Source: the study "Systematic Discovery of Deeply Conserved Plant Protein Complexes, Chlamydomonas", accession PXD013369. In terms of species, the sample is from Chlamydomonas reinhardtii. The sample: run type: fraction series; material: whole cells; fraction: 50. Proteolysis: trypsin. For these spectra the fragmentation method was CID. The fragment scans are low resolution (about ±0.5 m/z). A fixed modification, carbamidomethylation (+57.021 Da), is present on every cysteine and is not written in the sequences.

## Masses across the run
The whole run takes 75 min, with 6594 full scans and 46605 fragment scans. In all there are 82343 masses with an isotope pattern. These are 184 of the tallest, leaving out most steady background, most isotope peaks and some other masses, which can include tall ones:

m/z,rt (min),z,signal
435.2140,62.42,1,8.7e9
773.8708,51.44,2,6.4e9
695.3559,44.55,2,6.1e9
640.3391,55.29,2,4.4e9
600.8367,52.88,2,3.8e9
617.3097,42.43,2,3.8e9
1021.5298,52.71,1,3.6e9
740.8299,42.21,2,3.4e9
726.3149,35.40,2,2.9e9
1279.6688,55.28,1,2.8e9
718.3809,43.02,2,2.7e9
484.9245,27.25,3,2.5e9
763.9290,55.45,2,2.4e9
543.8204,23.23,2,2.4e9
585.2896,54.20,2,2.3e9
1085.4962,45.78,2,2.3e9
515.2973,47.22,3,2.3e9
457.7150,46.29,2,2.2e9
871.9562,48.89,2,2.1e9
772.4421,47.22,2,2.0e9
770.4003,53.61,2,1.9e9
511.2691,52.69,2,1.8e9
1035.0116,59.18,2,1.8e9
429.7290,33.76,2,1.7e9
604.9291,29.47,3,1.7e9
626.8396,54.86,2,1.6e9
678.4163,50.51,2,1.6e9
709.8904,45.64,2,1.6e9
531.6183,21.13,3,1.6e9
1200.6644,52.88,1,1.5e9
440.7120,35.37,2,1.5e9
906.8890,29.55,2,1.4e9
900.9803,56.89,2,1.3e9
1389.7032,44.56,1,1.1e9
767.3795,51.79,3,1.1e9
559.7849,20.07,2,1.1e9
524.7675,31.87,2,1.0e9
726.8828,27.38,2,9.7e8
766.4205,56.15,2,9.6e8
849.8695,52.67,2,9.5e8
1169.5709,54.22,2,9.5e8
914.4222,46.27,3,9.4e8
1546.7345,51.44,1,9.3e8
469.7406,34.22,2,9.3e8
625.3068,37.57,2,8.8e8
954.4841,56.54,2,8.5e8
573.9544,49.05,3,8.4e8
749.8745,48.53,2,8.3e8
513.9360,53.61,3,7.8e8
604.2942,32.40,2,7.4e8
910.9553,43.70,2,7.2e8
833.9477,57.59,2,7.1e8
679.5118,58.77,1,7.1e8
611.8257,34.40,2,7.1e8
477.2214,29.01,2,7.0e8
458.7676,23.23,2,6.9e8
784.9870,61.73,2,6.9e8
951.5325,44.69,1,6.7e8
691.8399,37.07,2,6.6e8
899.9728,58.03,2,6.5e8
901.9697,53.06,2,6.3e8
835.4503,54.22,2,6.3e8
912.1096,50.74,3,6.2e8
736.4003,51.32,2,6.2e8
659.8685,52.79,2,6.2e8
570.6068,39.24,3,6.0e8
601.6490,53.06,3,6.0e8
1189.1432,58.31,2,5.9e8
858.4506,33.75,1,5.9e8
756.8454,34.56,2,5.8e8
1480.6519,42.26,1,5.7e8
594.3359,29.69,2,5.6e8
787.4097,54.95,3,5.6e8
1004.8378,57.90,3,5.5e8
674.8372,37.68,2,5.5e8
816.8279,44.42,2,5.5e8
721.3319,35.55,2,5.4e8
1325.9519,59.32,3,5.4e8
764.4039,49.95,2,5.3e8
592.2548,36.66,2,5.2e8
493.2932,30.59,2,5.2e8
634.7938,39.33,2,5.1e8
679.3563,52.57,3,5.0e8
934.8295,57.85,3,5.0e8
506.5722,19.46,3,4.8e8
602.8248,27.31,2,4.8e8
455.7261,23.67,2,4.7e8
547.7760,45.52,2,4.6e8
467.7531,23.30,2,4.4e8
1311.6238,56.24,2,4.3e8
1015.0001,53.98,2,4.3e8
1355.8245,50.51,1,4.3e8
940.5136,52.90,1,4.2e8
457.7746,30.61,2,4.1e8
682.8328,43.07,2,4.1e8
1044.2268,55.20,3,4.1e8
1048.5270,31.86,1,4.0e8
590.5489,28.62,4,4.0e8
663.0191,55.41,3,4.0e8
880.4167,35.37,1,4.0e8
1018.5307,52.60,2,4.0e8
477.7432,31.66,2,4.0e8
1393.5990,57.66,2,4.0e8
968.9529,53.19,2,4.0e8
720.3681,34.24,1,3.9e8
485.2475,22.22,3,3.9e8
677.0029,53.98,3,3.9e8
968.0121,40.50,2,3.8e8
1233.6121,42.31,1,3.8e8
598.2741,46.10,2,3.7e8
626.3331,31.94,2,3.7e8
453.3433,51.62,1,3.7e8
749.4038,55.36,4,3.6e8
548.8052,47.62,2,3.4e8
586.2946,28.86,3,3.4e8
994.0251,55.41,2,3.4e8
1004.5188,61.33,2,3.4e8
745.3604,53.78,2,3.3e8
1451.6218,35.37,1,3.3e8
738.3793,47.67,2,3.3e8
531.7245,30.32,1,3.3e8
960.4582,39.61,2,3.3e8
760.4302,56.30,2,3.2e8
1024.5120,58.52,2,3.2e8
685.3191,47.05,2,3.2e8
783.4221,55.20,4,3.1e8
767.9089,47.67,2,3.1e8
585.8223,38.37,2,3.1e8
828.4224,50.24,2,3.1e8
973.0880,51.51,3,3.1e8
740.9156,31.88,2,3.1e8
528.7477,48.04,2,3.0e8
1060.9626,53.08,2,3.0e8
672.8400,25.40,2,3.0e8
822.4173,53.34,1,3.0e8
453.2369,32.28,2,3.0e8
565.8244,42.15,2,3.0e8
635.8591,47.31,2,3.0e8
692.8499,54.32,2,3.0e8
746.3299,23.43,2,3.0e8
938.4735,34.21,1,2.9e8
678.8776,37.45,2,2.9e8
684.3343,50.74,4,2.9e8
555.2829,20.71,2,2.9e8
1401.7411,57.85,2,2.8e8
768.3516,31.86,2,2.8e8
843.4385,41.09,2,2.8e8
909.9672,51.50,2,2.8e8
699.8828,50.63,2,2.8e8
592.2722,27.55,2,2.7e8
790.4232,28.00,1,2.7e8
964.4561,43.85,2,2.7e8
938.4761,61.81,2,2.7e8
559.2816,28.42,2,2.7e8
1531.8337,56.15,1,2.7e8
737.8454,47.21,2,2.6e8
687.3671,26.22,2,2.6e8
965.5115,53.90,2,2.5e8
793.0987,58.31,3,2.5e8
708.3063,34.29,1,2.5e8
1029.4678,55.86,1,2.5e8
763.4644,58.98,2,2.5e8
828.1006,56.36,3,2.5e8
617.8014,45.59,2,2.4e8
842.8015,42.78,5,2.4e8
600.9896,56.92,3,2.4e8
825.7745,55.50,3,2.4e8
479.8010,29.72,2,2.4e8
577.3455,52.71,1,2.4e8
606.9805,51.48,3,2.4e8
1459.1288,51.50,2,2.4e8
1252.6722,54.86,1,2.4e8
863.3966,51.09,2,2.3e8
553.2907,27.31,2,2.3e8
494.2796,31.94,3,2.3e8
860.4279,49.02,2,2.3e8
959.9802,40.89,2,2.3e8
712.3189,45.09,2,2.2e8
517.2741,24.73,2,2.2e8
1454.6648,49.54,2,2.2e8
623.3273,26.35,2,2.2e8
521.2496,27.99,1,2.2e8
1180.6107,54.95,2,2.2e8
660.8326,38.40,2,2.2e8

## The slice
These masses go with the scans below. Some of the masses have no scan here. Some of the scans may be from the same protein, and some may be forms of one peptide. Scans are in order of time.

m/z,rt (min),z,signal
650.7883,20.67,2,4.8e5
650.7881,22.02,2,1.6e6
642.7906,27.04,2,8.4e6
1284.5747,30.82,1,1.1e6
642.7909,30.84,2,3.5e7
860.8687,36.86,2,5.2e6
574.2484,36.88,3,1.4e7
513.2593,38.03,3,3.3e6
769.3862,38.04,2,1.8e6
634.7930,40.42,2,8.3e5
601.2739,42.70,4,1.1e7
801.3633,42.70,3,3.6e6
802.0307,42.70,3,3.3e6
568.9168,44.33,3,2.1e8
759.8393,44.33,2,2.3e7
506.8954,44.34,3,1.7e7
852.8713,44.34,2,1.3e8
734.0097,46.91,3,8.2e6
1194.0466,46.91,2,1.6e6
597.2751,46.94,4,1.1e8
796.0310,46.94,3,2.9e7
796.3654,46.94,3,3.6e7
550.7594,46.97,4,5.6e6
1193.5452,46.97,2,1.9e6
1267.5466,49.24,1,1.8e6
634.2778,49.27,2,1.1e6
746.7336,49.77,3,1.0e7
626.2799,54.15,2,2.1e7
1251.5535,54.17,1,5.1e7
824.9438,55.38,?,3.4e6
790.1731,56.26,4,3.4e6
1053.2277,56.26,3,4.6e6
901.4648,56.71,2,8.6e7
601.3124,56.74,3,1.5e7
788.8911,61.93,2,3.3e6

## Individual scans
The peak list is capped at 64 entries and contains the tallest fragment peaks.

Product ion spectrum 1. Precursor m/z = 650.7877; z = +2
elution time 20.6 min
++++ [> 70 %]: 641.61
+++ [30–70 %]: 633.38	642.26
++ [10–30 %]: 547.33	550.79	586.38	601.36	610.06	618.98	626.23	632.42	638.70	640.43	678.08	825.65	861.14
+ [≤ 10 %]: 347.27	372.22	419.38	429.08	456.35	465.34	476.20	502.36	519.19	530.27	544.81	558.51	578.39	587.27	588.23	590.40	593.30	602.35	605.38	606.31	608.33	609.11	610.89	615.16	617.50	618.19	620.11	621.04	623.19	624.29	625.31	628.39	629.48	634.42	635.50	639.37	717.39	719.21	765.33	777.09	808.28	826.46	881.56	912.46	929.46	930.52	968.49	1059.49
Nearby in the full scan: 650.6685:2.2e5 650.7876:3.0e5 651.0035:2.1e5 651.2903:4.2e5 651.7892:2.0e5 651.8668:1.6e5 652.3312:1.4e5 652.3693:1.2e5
Candidate peptides:
- QLM(+15.99)M(+15.99)SMAEATR | 99%
Fragment annotation: 641.61 (precursor-18^2), 547.33 (y5), 476.20 (y4), 530.27 (y9^2 or y5-17), 347.27 (y3), 765.33 (y7), 606.31 (b5-17), 372.22 (b3-17), 1059.49 (y9), 605.38 (b5-18), 808.28 (b7-17), 912.46 (y8), 519.19 (b4-17), 623.19 (b5)

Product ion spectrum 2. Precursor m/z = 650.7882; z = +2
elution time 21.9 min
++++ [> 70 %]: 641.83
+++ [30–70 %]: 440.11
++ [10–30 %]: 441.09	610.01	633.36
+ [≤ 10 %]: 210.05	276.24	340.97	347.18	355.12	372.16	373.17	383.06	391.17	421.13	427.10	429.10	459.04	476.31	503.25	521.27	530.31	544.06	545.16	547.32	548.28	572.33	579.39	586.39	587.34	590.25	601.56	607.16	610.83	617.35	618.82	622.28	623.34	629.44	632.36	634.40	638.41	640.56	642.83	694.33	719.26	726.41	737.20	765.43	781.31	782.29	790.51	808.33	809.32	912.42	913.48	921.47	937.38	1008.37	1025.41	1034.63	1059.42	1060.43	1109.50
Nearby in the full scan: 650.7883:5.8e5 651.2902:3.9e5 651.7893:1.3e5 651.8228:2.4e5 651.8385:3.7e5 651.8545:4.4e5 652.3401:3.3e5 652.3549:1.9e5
Same precursor as scan 1. A modification may sit on another residue here, which would move the fragments between the two sites. Shared peaks include scan 1's y3, y4, y5, y8 and y9.
Candidate peptides:
- QLM(+15.99)MSM(+15.99)AEATR | 90%
- QLMM(+15.99)SM(+15.99)AEATR | 10%
The peaks do not settle the modification site.
Fragment annotation, taking the likeliest candidate: 641.83 (precursor-18^2), 781.31 (y7), 372.16 (b3-17), 912.42 (y8), 547.32 (y5), 347.18 (y3), 476.31 (y4), 808.33 (b7-17), 694.33 (y6), 937.38 (b8-17), 1059.42 (y9), 391.17 (y7^2), 782.29 (y7 M+1), 503.25 (b4-17), 913.48 (y8 M+1), 276.24 (y2), 590.25 (b5-17), 373.17 (b3-17 M+1), 1060.43 (y9 M+1), 548.28 (y5 M+1), 809.32 (b7-17 M+1)

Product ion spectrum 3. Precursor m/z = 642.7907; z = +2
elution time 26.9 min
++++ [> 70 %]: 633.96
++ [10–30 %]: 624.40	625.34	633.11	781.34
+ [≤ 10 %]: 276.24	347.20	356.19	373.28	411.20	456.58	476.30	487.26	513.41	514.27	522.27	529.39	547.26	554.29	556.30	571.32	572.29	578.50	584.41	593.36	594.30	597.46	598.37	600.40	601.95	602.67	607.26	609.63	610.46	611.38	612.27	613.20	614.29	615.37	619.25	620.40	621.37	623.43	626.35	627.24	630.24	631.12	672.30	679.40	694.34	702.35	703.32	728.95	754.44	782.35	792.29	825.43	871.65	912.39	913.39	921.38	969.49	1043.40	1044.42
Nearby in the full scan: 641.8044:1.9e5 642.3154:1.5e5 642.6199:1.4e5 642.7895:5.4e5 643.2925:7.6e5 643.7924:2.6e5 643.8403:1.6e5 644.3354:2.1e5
Relative to scan 1, this peptide measures about 15.99 Da lighter. The peaks in common include scan 1's y3, y5 and y8. Moved by the same mass: scan 1's y9 to 1043.40.
Candidate peptides:
- QLMMSM(+15.99)AEATR | 99%
Fragment annotation: 633.96 (precursor-18^2), 781.34 (y7), 912.39 (y8), 1043.40 (y9), 356.19 (b3-17), 547.26 (y5), 347.20 (y3), 782.35 (y7 M+1), 694.34 (y6), 487.26 (b4-17), 1044.42 (y9 M+1), 921.38 (b8-17), 913.39 (y8 M+1), 792.29 (b7-17), 373.28 (b3), 276.24 (y2)

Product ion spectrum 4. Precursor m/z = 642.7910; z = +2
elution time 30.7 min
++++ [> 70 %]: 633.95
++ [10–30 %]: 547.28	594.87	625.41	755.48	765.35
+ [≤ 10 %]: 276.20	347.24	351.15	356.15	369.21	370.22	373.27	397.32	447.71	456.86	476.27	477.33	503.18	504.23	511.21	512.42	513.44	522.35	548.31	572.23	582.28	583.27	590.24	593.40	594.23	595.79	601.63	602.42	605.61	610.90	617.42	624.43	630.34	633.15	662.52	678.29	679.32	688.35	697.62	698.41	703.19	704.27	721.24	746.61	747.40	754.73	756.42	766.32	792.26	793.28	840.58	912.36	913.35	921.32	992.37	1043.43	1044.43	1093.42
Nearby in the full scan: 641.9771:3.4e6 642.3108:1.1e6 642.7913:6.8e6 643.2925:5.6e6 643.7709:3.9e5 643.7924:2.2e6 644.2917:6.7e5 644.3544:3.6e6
Same precursor as scan 3, but 4 min later. A modification may sit on another residue here, which would move the fragments between the two sites. The peaks in common include that scan's y2, y3, y5, y8 and y9.
Candidate peptides:
- QLMM(+15.99)SMAEATR | 99%
Fragment annotation: 633.95 (precursor-18^2), 547.28 (y5), 765.35 (y7), 522.35 (y9^2), 476.27 (y4), 1043.43 (y9), 347.24 (y3), 503.18 (b4-17), 792.26 (b7-17), 912.36 (y8), 678.29 (y6), 766.32 (y7 M+1), 356.15 (b3-17), 1044.43 (y9 M+1), 456.86 (y8^2), 590.24 (b5-17), 721.24 (b6-17), 921.32 (b8-17), 276.20 (y2), 548.31 (y5 M+1), 913.35 (y8 M+1), 679.32 (y6 M+1), 793.28 (b7-17 M+1), 477.33 (y4 M+1)

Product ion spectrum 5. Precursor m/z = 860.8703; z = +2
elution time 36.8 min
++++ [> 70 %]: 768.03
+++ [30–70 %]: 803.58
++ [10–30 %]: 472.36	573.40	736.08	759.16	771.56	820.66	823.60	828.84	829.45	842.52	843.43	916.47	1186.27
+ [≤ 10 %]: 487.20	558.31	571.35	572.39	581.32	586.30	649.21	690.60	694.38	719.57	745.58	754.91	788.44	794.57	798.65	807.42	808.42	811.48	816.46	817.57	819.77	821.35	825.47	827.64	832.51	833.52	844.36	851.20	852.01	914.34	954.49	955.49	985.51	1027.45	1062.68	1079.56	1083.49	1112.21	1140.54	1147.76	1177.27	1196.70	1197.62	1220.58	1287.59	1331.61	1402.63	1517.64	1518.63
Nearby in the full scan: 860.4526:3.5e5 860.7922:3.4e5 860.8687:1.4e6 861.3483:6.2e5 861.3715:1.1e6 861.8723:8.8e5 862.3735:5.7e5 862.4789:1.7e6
Candidate peptides:
- DAPGCHEFLLM(+15.99)DDGK | 99%
Fragment annotation: 768.03 (y13^2), 803.58 (y14^2), 954.49 (y8), 852.01 (precursor-18^2), 581.32 (y5), 1140.54 (b10), 1220.58 (y10), 1027.45 (b9), 694.38 (y6), 1083.49 (y9), 807.42 (y7), 1402.63 (b12), 1287.59 (b11), 955.49 (y8 M+1), 914.34 (b8)

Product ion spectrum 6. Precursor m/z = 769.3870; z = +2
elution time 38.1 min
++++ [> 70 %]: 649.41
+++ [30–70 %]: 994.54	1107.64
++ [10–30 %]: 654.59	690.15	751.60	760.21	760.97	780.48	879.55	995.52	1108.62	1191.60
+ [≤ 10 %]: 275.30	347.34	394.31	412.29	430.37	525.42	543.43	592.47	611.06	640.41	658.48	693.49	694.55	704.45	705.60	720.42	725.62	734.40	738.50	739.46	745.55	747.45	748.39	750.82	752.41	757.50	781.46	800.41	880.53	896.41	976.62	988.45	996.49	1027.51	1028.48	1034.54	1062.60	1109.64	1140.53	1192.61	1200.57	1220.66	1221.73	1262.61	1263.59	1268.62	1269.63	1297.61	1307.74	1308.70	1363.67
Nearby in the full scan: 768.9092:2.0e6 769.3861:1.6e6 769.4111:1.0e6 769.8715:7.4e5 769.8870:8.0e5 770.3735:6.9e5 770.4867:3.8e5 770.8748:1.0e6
Candidate peptides:
- LRQLMMSMAEATR | 99%
Fragment annotation: 760.21 (precursor-18^2), 1191.60 (b10), 1268.62 (y11), 1027.51 (y9), 896.41 (y8), 747.45 (y7-18), 1262.61 (b11), 1140.53 (y10), 1192.61 (b10 M+1), 1269.63 (y11 M+1), 1028.48 (y9 M+1), 1263.59 (b11 M+1), 347.34 (y3), 1363.67 (b12), 1034.54 (a9), 1062.60 (b9)

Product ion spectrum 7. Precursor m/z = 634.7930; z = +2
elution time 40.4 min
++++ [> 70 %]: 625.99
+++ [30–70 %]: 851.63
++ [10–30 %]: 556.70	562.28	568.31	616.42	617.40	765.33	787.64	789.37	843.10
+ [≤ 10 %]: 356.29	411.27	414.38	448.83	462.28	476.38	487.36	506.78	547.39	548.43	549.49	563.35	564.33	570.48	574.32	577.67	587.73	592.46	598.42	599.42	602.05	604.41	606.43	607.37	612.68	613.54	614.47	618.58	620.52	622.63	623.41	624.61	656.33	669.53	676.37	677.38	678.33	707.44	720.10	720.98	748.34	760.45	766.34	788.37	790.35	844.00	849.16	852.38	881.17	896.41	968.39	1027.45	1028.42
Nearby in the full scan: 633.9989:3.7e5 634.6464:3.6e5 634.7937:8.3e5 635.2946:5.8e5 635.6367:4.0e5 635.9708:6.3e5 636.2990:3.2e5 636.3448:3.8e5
Against scan 3, this peptide measures about 16.00 Da lighter. The peaks in common include that scan's y5. Shifted by that mass: scan 3's y6 to 678.33, y7 to 765.33, y8 to 896.41, y9 to 1027.45.
Candidate peptides:
- QLMMSMAEATR | 99%
Fragment annotation: 625.99 (precursor-18^2), 765.33 (y7), 547.39 (y5), 896.41 (y8), 1027.45 (y9), 678.33 (y6), 766.34 (y7 M+1), 574.32 (b5-17), 748.34 (y7-17), 1028.42 (y9 M+1)

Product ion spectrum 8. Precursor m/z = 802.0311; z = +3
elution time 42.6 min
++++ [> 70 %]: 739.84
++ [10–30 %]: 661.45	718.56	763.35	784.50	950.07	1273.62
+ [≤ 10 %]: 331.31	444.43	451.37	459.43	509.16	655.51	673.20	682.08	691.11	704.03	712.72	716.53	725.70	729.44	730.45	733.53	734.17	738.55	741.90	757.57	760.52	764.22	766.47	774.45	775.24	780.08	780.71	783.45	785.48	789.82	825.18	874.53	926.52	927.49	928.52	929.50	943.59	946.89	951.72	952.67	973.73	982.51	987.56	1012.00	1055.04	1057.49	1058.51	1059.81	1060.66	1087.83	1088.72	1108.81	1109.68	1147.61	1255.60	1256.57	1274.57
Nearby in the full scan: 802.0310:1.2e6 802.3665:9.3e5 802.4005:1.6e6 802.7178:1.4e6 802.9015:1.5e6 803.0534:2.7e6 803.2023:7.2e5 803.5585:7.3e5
Candidate peptides:
- DAPGCHEFLLMDDGKWM(+15.99)HVK with an M+2 precursor | 40%
- DAPGCHEFLLM(+15.99)DDGKWMHVK with an M+2 precursor | 5%
- none of these | 55%
The peaks do not settle the modification site.
Fragment annotation, taking the likeliest candidate: 739.84 (y18^3), 763.35 (y19^3)

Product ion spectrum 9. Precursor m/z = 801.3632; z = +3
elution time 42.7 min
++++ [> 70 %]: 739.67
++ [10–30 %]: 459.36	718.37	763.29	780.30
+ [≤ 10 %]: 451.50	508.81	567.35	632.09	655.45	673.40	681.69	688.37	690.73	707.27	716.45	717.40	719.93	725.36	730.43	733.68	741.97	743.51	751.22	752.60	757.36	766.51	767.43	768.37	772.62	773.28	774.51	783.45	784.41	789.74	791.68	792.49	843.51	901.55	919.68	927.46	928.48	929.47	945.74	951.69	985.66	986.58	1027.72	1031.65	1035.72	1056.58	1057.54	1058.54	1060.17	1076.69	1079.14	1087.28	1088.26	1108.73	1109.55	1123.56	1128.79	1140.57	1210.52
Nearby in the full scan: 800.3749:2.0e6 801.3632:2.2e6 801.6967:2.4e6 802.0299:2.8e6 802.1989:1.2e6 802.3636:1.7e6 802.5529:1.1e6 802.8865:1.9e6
Candidate peptides:
- DAPGCHEFLLMDDGKWM(+15.99)HVK | 98%
Fragment annotation: 739.67 (y18^3), 763.29 (y19^3), 459.36 (y11^3), 780.30 (b14^2), 1108.73 (y18^2), 757.36 (y19-18^3 or y19-17^3), 1060.17 (y17^2), 951.69 (y15^2), 716.45 (y5), 1079.14 (b18^2), 717.40 (y5 M+1), 1031.65 (y16^2)

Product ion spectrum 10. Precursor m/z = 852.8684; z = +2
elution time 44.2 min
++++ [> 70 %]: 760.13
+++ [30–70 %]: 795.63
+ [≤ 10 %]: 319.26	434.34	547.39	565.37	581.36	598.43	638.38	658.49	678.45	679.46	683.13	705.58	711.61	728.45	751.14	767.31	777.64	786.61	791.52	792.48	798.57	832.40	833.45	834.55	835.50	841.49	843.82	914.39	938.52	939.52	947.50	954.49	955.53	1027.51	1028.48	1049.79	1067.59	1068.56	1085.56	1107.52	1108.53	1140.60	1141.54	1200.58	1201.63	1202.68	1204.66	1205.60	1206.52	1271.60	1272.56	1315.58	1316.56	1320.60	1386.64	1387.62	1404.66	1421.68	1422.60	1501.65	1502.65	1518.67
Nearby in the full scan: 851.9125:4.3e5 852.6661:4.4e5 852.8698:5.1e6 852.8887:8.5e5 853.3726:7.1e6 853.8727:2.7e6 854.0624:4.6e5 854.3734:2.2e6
Relative to scan 5, this peptide measures about 16.00 Da lighter. The peaks in common include scan 5's b8, b9 and b10. Shifted by that mass: scan 5's b11 to 1271.60, b12 to 1386.64, y5 to 565.37, y6 to 678.45, y7 to 791.52.
Candidate peptides:
- DAPGCHEFLLMDDGK | 99%
Fragment annotation: 760.13 (y13^2), 795.63 (y14^2), 565.37 (y5), 1204.66 (y10), 678.45 (y6), 1140.60 (b10), 1067.59 (y9), 938.52 (y8), 1386.64 (b12), 1501.65 (b13), 1027.51 (b9), 1271.60 (b11), 791.52 (y7), 711.61 (y12^2), 1387.62 (b12 M+1), 1205.60 (y10 M+1), 1502.65 (b13 M+1), 434.34 (y4), 319.26 (y3), 1421.68 (y12), 1141.54 (b10 M+1), 914.39 (b8), 1272.56 (b11 M+1), 767.31 (b7), 1068.56 (y9 M+1), 939.52 (y8 M+1), 1422.60 (y12 M+1), 1028.48 (b9 M+1), 792.48 (y7 M+1), 679.46 (y6 M+1)

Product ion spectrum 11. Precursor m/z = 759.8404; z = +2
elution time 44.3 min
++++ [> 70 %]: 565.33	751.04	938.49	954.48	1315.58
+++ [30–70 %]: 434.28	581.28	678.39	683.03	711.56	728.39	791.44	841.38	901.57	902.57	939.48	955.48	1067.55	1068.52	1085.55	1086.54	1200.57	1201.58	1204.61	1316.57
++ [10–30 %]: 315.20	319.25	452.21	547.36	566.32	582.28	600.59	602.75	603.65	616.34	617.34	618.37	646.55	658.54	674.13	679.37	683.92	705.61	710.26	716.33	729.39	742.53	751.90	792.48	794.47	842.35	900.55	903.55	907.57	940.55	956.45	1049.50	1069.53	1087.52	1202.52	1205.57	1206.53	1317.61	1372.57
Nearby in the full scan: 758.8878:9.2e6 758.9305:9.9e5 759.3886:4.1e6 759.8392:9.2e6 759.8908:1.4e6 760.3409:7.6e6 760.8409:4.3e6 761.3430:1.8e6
Compared with scan 10, this peptide measures about 186.06 Da lighter. The two peak together, so the shorter may have broken off the longer in the ion source. Recurring here: that scan's y4, y5, y6, y7, y8, y9, y10 and y12^2. Shifted by that mass: that scan's b7 to 581.28 (b5 here), b8 to 728.39 (b6 here), b9 to 841.38 (b7 here), b10 to 954.48 (b8 here), b11 to 1085.55 (b9 here).
Candidate peptides:
- PGCHEFLLMDDGK | 99%
Fragment annotation: 751.04 (precursor-18^2), 938.49 (y8), 954.48 (b8), 565.33 (y5), 1315.58 (b11), 678.39 (y6), 841.38 (b7), 1200.57 (b10), 1067.55 (y9), 1316.57 (b11 M+1), 581.28 (b5), 683.03 (y11^2), 711.56 (y12^2), 939.48 (y8 M+1), 1085.55 (b9), 1204.61 (y10), 955.48 (b8 M+1), 1201.58 (b10 M+1), 728.39 (b6), 791.44 (y7), 1068.52 (y9 M+1), 434.28 (y4), 1086.54 (b9 M+1), 319.25 (y3), 842.35 (b7 M+1), 1205.57 (y10 M+1), 679.37 (y6 M+1), 729.39 (b6 M+1), 792.48 (y7 M+1), 566.32 (y5 M+1), 452.21 (b4), 315.20 (b3), 582.28 (b5 M+1), 658.54 (b11^2), 602.75 (y10^2), 547.36 (y5-18), 1049.50 (y9-18), 1372.57 (b12), 710.26 (b6-18)

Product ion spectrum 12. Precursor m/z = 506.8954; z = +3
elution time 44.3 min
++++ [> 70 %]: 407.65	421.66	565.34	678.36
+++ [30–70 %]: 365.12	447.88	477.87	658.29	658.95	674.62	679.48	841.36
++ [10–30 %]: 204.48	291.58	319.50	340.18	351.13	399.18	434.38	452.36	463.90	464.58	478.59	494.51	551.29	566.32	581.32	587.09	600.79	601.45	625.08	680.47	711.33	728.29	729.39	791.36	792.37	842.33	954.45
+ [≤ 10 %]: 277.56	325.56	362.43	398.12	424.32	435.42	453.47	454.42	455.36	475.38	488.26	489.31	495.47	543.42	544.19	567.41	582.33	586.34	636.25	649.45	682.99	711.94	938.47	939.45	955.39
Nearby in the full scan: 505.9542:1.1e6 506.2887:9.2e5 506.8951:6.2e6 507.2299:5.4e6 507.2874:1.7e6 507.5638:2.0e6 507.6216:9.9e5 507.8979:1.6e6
The same neutral mass as scan 11, at another charge and at about the same time. Shared peaks include scan 11's b11^2, y4, y5, y6, y7, y8, y11^2 and y12^2.
Candidate peptides:
- PGCHEFLLMDDGK | 99%
Fragment annotation: 565.34 (y5), 421.66 (b7^2), 678.36 (y6), 365.12 (b6^2), 658.29 (b11^2), 477.87 (b8^2), 841.36 (b7), 728.29 (b6), 791.36 (y7), 566.32 (y5 M+1), 434.38 (y4), 842.33 (b7 M+1), 729.39 (b6 M+1), 581.32 (b5), 954.45 (b8), 600.79 (b10^2), 792.37 (y7 M+1), 452.36 (b4), 711.33 (y12^2), 543.42 (b9^2), 955.39 (b8 M+1), 938.47 (y8), 682.99 (y11^2), 435.42 (y4 M+1), 649.45 (b11-18^2), 582.33 (b5 M+1)

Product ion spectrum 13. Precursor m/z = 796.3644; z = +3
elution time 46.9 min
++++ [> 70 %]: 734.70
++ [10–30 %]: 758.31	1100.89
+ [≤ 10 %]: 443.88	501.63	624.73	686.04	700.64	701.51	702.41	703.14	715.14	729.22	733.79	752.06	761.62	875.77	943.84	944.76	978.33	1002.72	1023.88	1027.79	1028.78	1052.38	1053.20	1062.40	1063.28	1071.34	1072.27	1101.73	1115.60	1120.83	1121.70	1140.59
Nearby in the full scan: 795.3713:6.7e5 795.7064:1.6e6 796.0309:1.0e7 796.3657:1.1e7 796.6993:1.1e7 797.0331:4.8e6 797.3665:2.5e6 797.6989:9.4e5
Candidate peptides:
- DAPGCHEFLLMDDGKWMHVK with an M+1 precursor | 90%
Fragment annotation: 1100.89 (y18^2), 1052.38 (y17^2), 943.84 (y15^2), 1027.79 (b9), 1120.83 (b19^2), 1071.34 (b18^2), 1028.78 (b9 M+1)

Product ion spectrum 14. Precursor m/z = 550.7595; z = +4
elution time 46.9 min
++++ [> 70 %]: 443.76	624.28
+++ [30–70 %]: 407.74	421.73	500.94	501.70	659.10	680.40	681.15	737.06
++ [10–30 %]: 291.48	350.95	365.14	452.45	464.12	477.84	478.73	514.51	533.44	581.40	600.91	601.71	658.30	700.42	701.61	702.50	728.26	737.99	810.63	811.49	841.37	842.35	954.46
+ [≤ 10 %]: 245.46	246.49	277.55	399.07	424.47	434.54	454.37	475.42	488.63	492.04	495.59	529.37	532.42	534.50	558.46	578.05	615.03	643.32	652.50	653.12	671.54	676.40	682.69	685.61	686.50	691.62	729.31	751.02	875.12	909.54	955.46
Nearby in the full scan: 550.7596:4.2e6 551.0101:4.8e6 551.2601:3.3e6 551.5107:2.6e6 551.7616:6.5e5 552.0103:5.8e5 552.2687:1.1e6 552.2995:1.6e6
Against scan 11, the neutral mass is about 681.34 Da heavier. The peaks in common include scan 11's b5, b6, b7, b8 and b11^2.
Candidate peptides:
- PGCHEFLLMDDGKWMHVK | 99%
Fragment annotation: 624.28 (y10^2), 737.06 (y12^2), 680.40 (y11^2), 500.94 (y8^2 or b13^3), 365.14 (y3-18 or b6^2), 810.63 (y13^2), 658.30 (b11^2), 700.42 (y5), 477.84 (b8^2), 841.37 (b7), 600.91 (b10^2), 728.26 (b6), 350.95 (y5^2), 954.46 (b8), 581.40 (b5), 842.35 (b7 M+1), 514.51 (y4), 652.50 (b16^3), 558.46 (y9^2), 875.12 (y14^2), 955.46 (b8 M+1), 729.31 (b6 M+1), 751.02 (b13^2), 909.54 (b15^2)

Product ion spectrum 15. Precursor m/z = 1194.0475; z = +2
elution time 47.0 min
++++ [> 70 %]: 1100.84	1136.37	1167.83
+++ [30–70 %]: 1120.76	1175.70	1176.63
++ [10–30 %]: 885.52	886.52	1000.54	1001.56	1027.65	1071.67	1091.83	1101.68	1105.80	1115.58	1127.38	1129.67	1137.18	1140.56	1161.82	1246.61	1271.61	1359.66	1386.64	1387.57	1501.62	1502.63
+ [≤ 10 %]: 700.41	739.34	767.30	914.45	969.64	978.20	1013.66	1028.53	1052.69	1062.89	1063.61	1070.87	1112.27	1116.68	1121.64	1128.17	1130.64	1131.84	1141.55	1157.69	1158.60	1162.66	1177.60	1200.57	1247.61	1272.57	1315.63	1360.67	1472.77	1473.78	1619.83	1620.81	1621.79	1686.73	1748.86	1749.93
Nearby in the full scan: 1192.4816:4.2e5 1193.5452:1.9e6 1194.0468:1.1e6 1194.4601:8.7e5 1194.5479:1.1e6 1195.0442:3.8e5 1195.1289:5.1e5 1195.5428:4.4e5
Candidate peptides:
- DAPGCHEFLLMDDGKWMHVK with an M+1 precursor | 99%
Fragment annotation: 1136.37 (y19^2), 1100.84 (y18^2), 1120.76 (b19^2), 885.52 (y7), 1386.64 (b12), 1000.54 (y8), 1501.62 (b13), 1140.56 (b10), 1502.63 (b13 M+1), 1359.66 (y11), 1001.56 (y8 M+1), 1246.61 (y10), 1387.57 (b12 M+1), 1115.58 (y9), 1271.61 (b11), 886.52 (y7 M+1), 1619.83 (y13), 1620.81 (y13 M+1), 1247.61 (y10 M+1), 1360.67 (y11 M+1), 1141.55 (b10 M+1), 914.45 (b8), 1472.77 (y12), 1116.68 (y9 M+1), 1748.86 (y14), 700.41 (y5), 1272.57 (b11 M+1), 1686.73 (b15), 767.30 (b7), 1749.93 (y14 M+1), 739.34 (a7)

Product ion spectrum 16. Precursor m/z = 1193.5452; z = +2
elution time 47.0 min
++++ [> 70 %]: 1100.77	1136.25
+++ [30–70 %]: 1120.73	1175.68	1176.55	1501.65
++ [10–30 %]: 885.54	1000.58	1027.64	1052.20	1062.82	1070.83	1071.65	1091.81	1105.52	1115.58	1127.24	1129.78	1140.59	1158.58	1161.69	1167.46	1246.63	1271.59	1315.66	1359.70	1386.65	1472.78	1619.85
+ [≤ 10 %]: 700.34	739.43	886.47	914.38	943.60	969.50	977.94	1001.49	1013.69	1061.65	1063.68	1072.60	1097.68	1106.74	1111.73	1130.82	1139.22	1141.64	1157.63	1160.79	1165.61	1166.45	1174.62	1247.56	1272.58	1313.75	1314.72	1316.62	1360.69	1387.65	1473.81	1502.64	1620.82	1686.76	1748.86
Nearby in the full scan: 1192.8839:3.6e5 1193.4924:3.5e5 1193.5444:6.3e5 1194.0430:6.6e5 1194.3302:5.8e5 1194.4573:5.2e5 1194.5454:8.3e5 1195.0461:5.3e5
Relative to scan 9, this peptide measures about 15.99 Da lighter. Shifted by that mass, divided by the ion's charge: that scan's y5 to 700.34, y15^2 to 943.60, y17^2 to 1052.20, y18^2 to 1100.77.
Candidate peptides:
- DAPGCHEFLLMDDGKWMHVK | 99%
Fragment annotation: 1136.25 (y19^2), 1100.77 (y18^2), 1120.73 (b19^2), 1501.65 (b13), 1027.64 (b9), 1127.24 (y19-18^2), 885.54 (y7), 1386.65 (b12), 1000.58 (y8), 1359.70 (y11), 1140.59 (b10), 1246.63 (y10), 1619.85 (y13), 1271.59 (b11), 1472.78 (y12), 1052.20 (y17^2), 1115.58 (y9), 1502.64 (b13 M+1), 1620.82 (y13 M+1), 886.47 (y7 M+1), 1387.65 (b12 M+1), 1748.86 (y14), 1001.49 (y8 M+1), 1686.76 (b15), 914.38 (b8), 1473.81 (y12 M+1), 700.34 (y5), 1360.69 (y11 M+1), 739.43 (a7), 1247.56 (y10 M+1), 943.60 (y15^2), 1272.58 (b11 M+1), 1141.64 (b10 M+1), 1097.68 (y9-18)

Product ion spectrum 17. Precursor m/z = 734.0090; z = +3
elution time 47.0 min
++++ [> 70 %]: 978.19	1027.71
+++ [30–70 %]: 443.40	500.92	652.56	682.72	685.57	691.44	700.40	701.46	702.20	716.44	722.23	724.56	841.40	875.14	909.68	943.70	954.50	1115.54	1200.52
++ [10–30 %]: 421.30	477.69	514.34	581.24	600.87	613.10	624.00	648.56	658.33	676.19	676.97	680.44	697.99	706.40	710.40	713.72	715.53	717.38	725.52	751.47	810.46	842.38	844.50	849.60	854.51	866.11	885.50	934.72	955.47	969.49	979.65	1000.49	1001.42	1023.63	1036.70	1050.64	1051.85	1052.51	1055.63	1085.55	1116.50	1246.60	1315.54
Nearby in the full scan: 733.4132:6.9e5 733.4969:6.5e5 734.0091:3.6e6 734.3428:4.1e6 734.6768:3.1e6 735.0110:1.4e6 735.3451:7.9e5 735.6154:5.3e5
Same neutral mass as scan 14, in a different charge state and at about the same time. Recurring here: that scan's b11^2, b15^2, b16^3, y4, y5, y10^2, y11^2 and y14^2.
Candidate peptides:
- PGCHEFLLMDDGKWMHVK | 99%
Fragment annotation: 978.19 (b16^2), 1027.71 (b17^2), 700.40 (y5), 943.70 (y15^2), 954.50 (b8), 841.40 (b7), 652.56 (b16^3), 685.57 (b17^3), 682.72 (y16^3), 701.46 (y5 M+1), 909.68 (b15^2), 500.92 (y8^2 or b13^3), 1115.54 (y9), 875.14 (y14^2), 443.40 (y7^2), 1200.52 (b10), 1315.54 (b11), 885.50 (y7), 624.00 (y10^2), 810.46 (y13^2 or y6-18), 680.44 (y11^2), 955.47 (b8 M+1), 1246.60 (y10), 421.30 (b7^2), 842.38 (b7 M+1), 658.33 (b11^2), 866.11 (y14-18^2), 581.24 (b5), 1000.49 (y8), 1116.50 (y9 M+1), 1023.63 (y16^2), 514.34 (y4), 600.87 (b10^2), 1085.55 (b9), 477.69 (b8^2)

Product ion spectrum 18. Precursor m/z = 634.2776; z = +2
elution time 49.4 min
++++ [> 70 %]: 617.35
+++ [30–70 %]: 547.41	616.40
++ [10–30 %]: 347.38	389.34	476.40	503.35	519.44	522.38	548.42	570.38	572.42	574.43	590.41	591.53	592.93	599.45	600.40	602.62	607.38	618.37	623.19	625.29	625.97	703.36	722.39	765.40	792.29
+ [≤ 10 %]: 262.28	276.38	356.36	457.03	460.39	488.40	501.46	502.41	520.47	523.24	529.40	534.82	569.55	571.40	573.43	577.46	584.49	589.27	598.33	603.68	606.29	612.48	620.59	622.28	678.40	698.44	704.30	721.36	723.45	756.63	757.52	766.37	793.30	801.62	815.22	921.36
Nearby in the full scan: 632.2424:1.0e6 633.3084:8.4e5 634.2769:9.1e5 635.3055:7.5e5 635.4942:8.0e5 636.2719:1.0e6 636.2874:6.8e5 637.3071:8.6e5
Against scan 3, this peptide measures about 17.03 Da lighter. Recurring here: scan 3's y2, y3 and y5. Shifted by that mass: scan 3's b3 to 356.36.
Candidate peptides:
- (-17.03)-QLMM(+15.99)SMAEATR | 85%
- (-17.03)-QLM(+15.99)MSMAEATR | 15%
The peaks do not settle the modification site.
Fragment annotation, taking the likeliest candidate: 547.41 (y5), 765.40 (y7), 476.40 (y4), 503.35 (b4), 703.36 (b6-18), 625.29 (precursor-18^2), 347.38 (y3), 590.41 (b5), 522.38 (y9^2), 572.42 (b5-18), 548.42 (y5 M+1), 678.40 (y6), 704.30 (b6-18 M+1), 721.36 (b6), 529.40 (y5-18), 766.37 (y7 M+1), 356.36 (b3), 457.03 (y8^2), 276.38 (y2)

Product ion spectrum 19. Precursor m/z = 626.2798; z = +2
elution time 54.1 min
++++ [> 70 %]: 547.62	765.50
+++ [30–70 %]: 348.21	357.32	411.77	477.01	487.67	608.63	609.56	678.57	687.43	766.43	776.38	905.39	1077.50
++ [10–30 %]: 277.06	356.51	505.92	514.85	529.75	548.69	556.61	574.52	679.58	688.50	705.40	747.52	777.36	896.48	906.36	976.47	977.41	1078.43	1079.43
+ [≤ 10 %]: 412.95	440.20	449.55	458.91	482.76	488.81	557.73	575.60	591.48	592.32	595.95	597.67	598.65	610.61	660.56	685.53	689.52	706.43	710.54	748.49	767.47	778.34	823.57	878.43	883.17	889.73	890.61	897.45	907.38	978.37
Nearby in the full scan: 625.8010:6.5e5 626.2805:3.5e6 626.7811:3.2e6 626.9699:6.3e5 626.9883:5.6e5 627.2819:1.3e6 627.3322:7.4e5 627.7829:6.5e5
Compared with scan 18, the neutral mass is about 16.00 Da lighter. The peaks in common include scan 18's b3, y5, y6 and y7. Moved by the same mass: that scan's b5 to 574.52, b6 to 705.40.
Candidate peptides:
- (-17.03)-QLMMSMAEATR | 99%
Fragment annotation: 765.50 (y7), 547.62 (y5), 687.43 (b6-18), 776.38 (b7), 678.57 (y6), 1077.50 (b10), 766.43 (y7 M+1), 905.39 (b8), 356.51 (b3), 574.52 (b5), 1078.43 (b10 M+1), 976.47 (b9), 688.50 (b6-18 M+1), 705.40 (b6), 777.36 (b7 M+1), 548.69 (y5 M+1), 906.36 (b8 M+1), 977.41 (b9 M+1), 896.48 (y8), 747.52 (y7-18), 679.58 (y6 M+1), 575.60 (b5 M+1), 706.43 (b6 M+1), 897.45 (y8 M+1), 660.56 (y6-18), 878.43 (y8-18)

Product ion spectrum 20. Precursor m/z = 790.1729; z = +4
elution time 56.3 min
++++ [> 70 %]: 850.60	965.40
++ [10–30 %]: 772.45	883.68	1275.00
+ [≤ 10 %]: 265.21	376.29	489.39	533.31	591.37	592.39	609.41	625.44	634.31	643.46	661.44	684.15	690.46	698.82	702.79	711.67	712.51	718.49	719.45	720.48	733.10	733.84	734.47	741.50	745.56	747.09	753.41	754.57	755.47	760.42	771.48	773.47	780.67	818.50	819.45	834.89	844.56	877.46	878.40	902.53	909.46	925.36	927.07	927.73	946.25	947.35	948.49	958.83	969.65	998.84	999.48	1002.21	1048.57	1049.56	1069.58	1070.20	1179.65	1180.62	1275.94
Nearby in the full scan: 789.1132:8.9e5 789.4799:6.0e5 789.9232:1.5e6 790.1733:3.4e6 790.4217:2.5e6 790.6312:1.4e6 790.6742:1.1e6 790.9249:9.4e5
Candidate peptides:
- YTGGMVPDVFQIIVKEKGVFTNVTSPTTK with an M+1 precursor | 90%
Fragment annotation: 850.60 (y23^3), 1275.00 (y23^2), 609.41 (b6), 690.46 (y13^2), 634.31 (y6)

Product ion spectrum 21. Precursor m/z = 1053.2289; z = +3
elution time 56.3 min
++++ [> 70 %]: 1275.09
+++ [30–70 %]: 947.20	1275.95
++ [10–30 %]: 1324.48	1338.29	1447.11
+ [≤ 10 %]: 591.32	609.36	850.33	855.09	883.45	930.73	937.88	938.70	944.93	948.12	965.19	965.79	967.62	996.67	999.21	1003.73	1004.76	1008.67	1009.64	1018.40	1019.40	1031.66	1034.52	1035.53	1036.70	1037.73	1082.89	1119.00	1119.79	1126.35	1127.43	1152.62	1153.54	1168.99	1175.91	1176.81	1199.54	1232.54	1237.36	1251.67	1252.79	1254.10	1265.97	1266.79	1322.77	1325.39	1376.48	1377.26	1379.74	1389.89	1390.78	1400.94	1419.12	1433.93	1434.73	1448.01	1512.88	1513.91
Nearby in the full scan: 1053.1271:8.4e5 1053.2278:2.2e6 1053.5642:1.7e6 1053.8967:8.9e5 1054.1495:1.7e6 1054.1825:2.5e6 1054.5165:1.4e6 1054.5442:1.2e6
Candidate peptides:
- YTGGMVPDVFQIIVKEKGVFTNVTSPTTK with an M+1 precursor | 90%
Fragment annotation: 1275.09 (y23^2), 1324.48 (y24^2), 1447.11 (y27^2), 591.32 (b6-18), 1389.89 (y25^2), 1031.66 (b19^2), 1251.67 (y12), 609.36 (b6), 1379.74 (y13), 1252.79 (y12 M+1)

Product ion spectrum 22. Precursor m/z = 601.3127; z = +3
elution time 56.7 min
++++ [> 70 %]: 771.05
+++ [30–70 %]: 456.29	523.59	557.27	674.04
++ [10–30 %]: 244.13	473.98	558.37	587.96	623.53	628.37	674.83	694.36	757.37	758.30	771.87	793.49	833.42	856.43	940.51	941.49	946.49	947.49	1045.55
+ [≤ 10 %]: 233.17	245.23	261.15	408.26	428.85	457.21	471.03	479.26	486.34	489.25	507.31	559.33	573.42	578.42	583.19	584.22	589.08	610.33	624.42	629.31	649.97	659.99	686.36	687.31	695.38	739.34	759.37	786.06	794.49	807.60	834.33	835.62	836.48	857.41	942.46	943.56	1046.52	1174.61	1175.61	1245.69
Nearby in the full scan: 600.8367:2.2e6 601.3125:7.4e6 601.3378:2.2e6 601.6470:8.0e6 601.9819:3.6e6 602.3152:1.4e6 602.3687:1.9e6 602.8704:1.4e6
Candidate peptides:
- IGDSLAEFLVEATPDPK | 99%
Fragment annotation: 771.05 (b15-18^2), 674.04 (b13^2), 456.29 (y4), 557.27 (y5 or b6), 523.59 (b10^2), 623.53 (y11^2 or b12^2), 946.49 (b9), 628.37 (y6), 757.37 (y7), 244.13 (y2), 587.96 (b11^2), 473.98 (b9^2), 947.49 (b9 M+1), 833.42 (b8), 758.30 (y7 M+1), 1045.55 (b10), 856.43 (y8), 686.36 (b7), 629.31 (y6 M+1), 428.85 (y8^2), 457.21 (y4 M+1), 739.34 (y7-18), 1174.61 (b11), 486.34 (b5), 1046.52 (b10 M+1), 834.33 (b8 M+1), 408.26 (b8-18^2), 1175.61 (b11 M+1), 857.41 (y8 M+1), 610.33 (y6-18), 687.31 (b7 M+1)

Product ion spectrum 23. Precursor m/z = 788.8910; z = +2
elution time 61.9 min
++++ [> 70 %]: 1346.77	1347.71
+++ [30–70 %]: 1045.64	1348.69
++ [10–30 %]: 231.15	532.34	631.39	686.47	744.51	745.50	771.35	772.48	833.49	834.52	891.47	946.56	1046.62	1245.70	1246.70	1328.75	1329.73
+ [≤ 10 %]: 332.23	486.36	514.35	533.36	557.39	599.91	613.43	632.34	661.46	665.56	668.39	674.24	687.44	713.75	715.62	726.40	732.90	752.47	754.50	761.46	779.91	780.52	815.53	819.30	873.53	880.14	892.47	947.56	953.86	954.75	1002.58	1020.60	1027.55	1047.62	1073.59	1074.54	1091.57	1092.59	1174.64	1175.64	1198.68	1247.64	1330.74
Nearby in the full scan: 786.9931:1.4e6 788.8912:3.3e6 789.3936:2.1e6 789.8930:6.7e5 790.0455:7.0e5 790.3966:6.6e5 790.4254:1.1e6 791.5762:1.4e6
Against scan 22, this peptide measures about 225.15 Da lighter. Shared peaks include scan 22's b5, b7, b8, b9, b10 and b11. Shifted by that mass: scan 22's y4 to 231.15 (y2 here), y7 to 532.34 (y5 here), y8 to 631.39 (y6 here).
Candidate peptides:
- IGDSLAEFLVEATPD | 99%
Fragment annotation: 1346.77 (b13), 1347.71 (b13 M+1), 1045.64 (b10), 1046.62 (b10 M+1), 744.51 (y7), 1328.75 (b13-18), 1245.70 (b12), 833.49 (b8), 1329.73 (b13-18 M+1), 231.15 (y2), 1246.70 (b12 M+1), 686.47 (b7), 532.34 (y5), 946.56 (b9), 891.47 (y8), 631.39 (y6), 834.52 (b8 M+1), 745.50 (y7 M+1), 332.23 (y3), 947.56 (b9 M+1), 514.35 (y5-18), 1174.64 (b11), 779.91 (precursor-18^2), 892.47 (y8 M+1), 1175.64 (b11 M+1), 687.44 (b7 M+1), 815.53 (b8-18), 726.40 (y7-18), 533.36 (y5 M+1), 1073.59 (y10-18), 557.39 (b6), 613.43 (y6-18), 1020.60 (y9), 668.39 (b7-18), 1027.55 (b10-18), 873.53 (y8-18), 1091.57 (y10), 1002.58 (y9-18), 486.36 (b5), 1074.54 (y10-18 M+1), 632.34 (y6 M+1)

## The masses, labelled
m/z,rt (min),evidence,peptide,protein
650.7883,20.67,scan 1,QLM(+15.99)M(+15.99)SMAEATR,a variant or close relative of CSBP
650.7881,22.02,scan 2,QLM(+15.99)MSM(+15.99)AEATR (site uncertain),a variant or close relative of CSBP
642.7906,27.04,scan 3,QLMMSM(+15.99)AEATR,a variant or close relative of CSBP
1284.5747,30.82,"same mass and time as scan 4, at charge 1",QLMM(+15.99)SMAEATR,a variant or close relative of CSBP
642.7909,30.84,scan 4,QLMM(+15.99)SMAEATR,a variant or close relative of CSBP
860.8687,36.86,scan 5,DAPGCHEFLLM(+15.99)DDGK,CSBP
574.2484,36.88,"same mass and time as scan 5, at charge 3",DAPGCHEFLLM(+15.99)DDGK,CSBP
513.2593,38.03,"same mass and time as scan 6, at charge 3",LRQLMMSMAEATR,a variant or close relative of CSBP
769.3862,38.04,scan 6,LRQLMMSMAEATR,a variant or close relative of CSBP
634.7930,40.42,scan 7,QLMMSMAEATR,a variant or close relative of CSBP
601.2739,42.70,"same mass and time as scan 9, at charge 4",DAPGCHEFLLMDDGKWM(+15.99)HVK,CSBP
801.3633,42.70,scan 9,DAPGCHEFLLMDDGKWM(+15.99)HVK,CSBP
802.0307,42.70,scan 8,DAPGCHEFLLMDDGKWM(+15.99)HVK with an M+2 precursor (only a guess),"CSBP, if the peptide is right"
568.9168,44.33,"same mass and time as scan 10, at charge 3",DAPGCHEFLLMDDGK,CSBP
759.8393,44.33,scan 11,PGCHEFLLMDDGK,CSBP
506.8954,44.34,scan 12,PGCHEFLLMDDGK,CSBP
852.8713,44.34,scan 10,DAPGCHEFLLMDDGK,CSBP
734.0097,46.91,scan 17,PGCHEFLLMDDGKWMHVK,CSBP
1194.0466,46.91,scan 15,DAPGCHEFLLMDDGKWMHVK with an M+1 precursor,CSBP
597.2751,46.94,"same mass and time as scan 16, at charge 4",DAPGCHEFLLMDDGKWMHVK,CSBP
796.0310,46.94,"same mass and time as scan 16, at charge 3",DAPGCHEFLLMDDGKWMHVK,CSBP
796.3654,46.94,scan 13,DAPGCHEFLLMDDGKWMHVK with an M+1 precursor,CSBP
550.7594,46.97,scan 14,PGCHEFLLMDDGKWMHVK,CSBP
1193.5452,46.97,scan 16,DAPGCHEFLLMDDGKWMHVK,CSBP
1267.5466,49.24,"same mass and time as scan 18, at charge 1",(-17.03)-QLMM(+15.99)SMAEATR (site uncertain),a variant or close relative of CSBP
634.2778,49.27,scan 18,(-17.03)-QLMM(+15.99)SMAEATR (site uncertain),a variant or close relative of CSBP
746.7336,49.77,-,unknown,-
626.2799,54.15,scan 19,(-17.03)-QLMMSMAEATR,a variant or close relative of CSBP
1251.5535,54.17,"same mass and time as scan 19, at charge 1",(-17.03)-QLMMSMAEATR,a variant or close relative of CSBP
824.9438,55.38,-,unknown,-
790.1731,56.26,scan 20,YTGGMVPDVFQIIVKEKGVFTNVTSPTTK with an M+1 precursor,a variant or close relative of CSBP
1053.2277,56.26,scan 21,YTGGMVPDVFQIIVKEKGVFTNVTSPTTK with an M+1 precursor,a variant or close relative of CSBP
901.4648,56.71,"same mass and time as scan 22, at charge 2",IGDSLAEFLVEATPDPK,CSBP
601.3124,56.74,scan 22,IGDSLAEFLVEATPDPK,CSBP
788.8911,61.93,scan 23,IGDSLAEFLVEATPD,CSBP

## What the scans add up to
- Scans 1, 2, 3, 4, 5, 6, 7, 9, 10, 11, 12, 13, 14, 15, 16, 17, 18, 19, 20, 21, 22 and 23: 9 peptides of Sedoheptulose-1,7-bisphosphatase, chloroplastic (CSBP, P46284) or of its close relatives. Scan 8 may belong here too.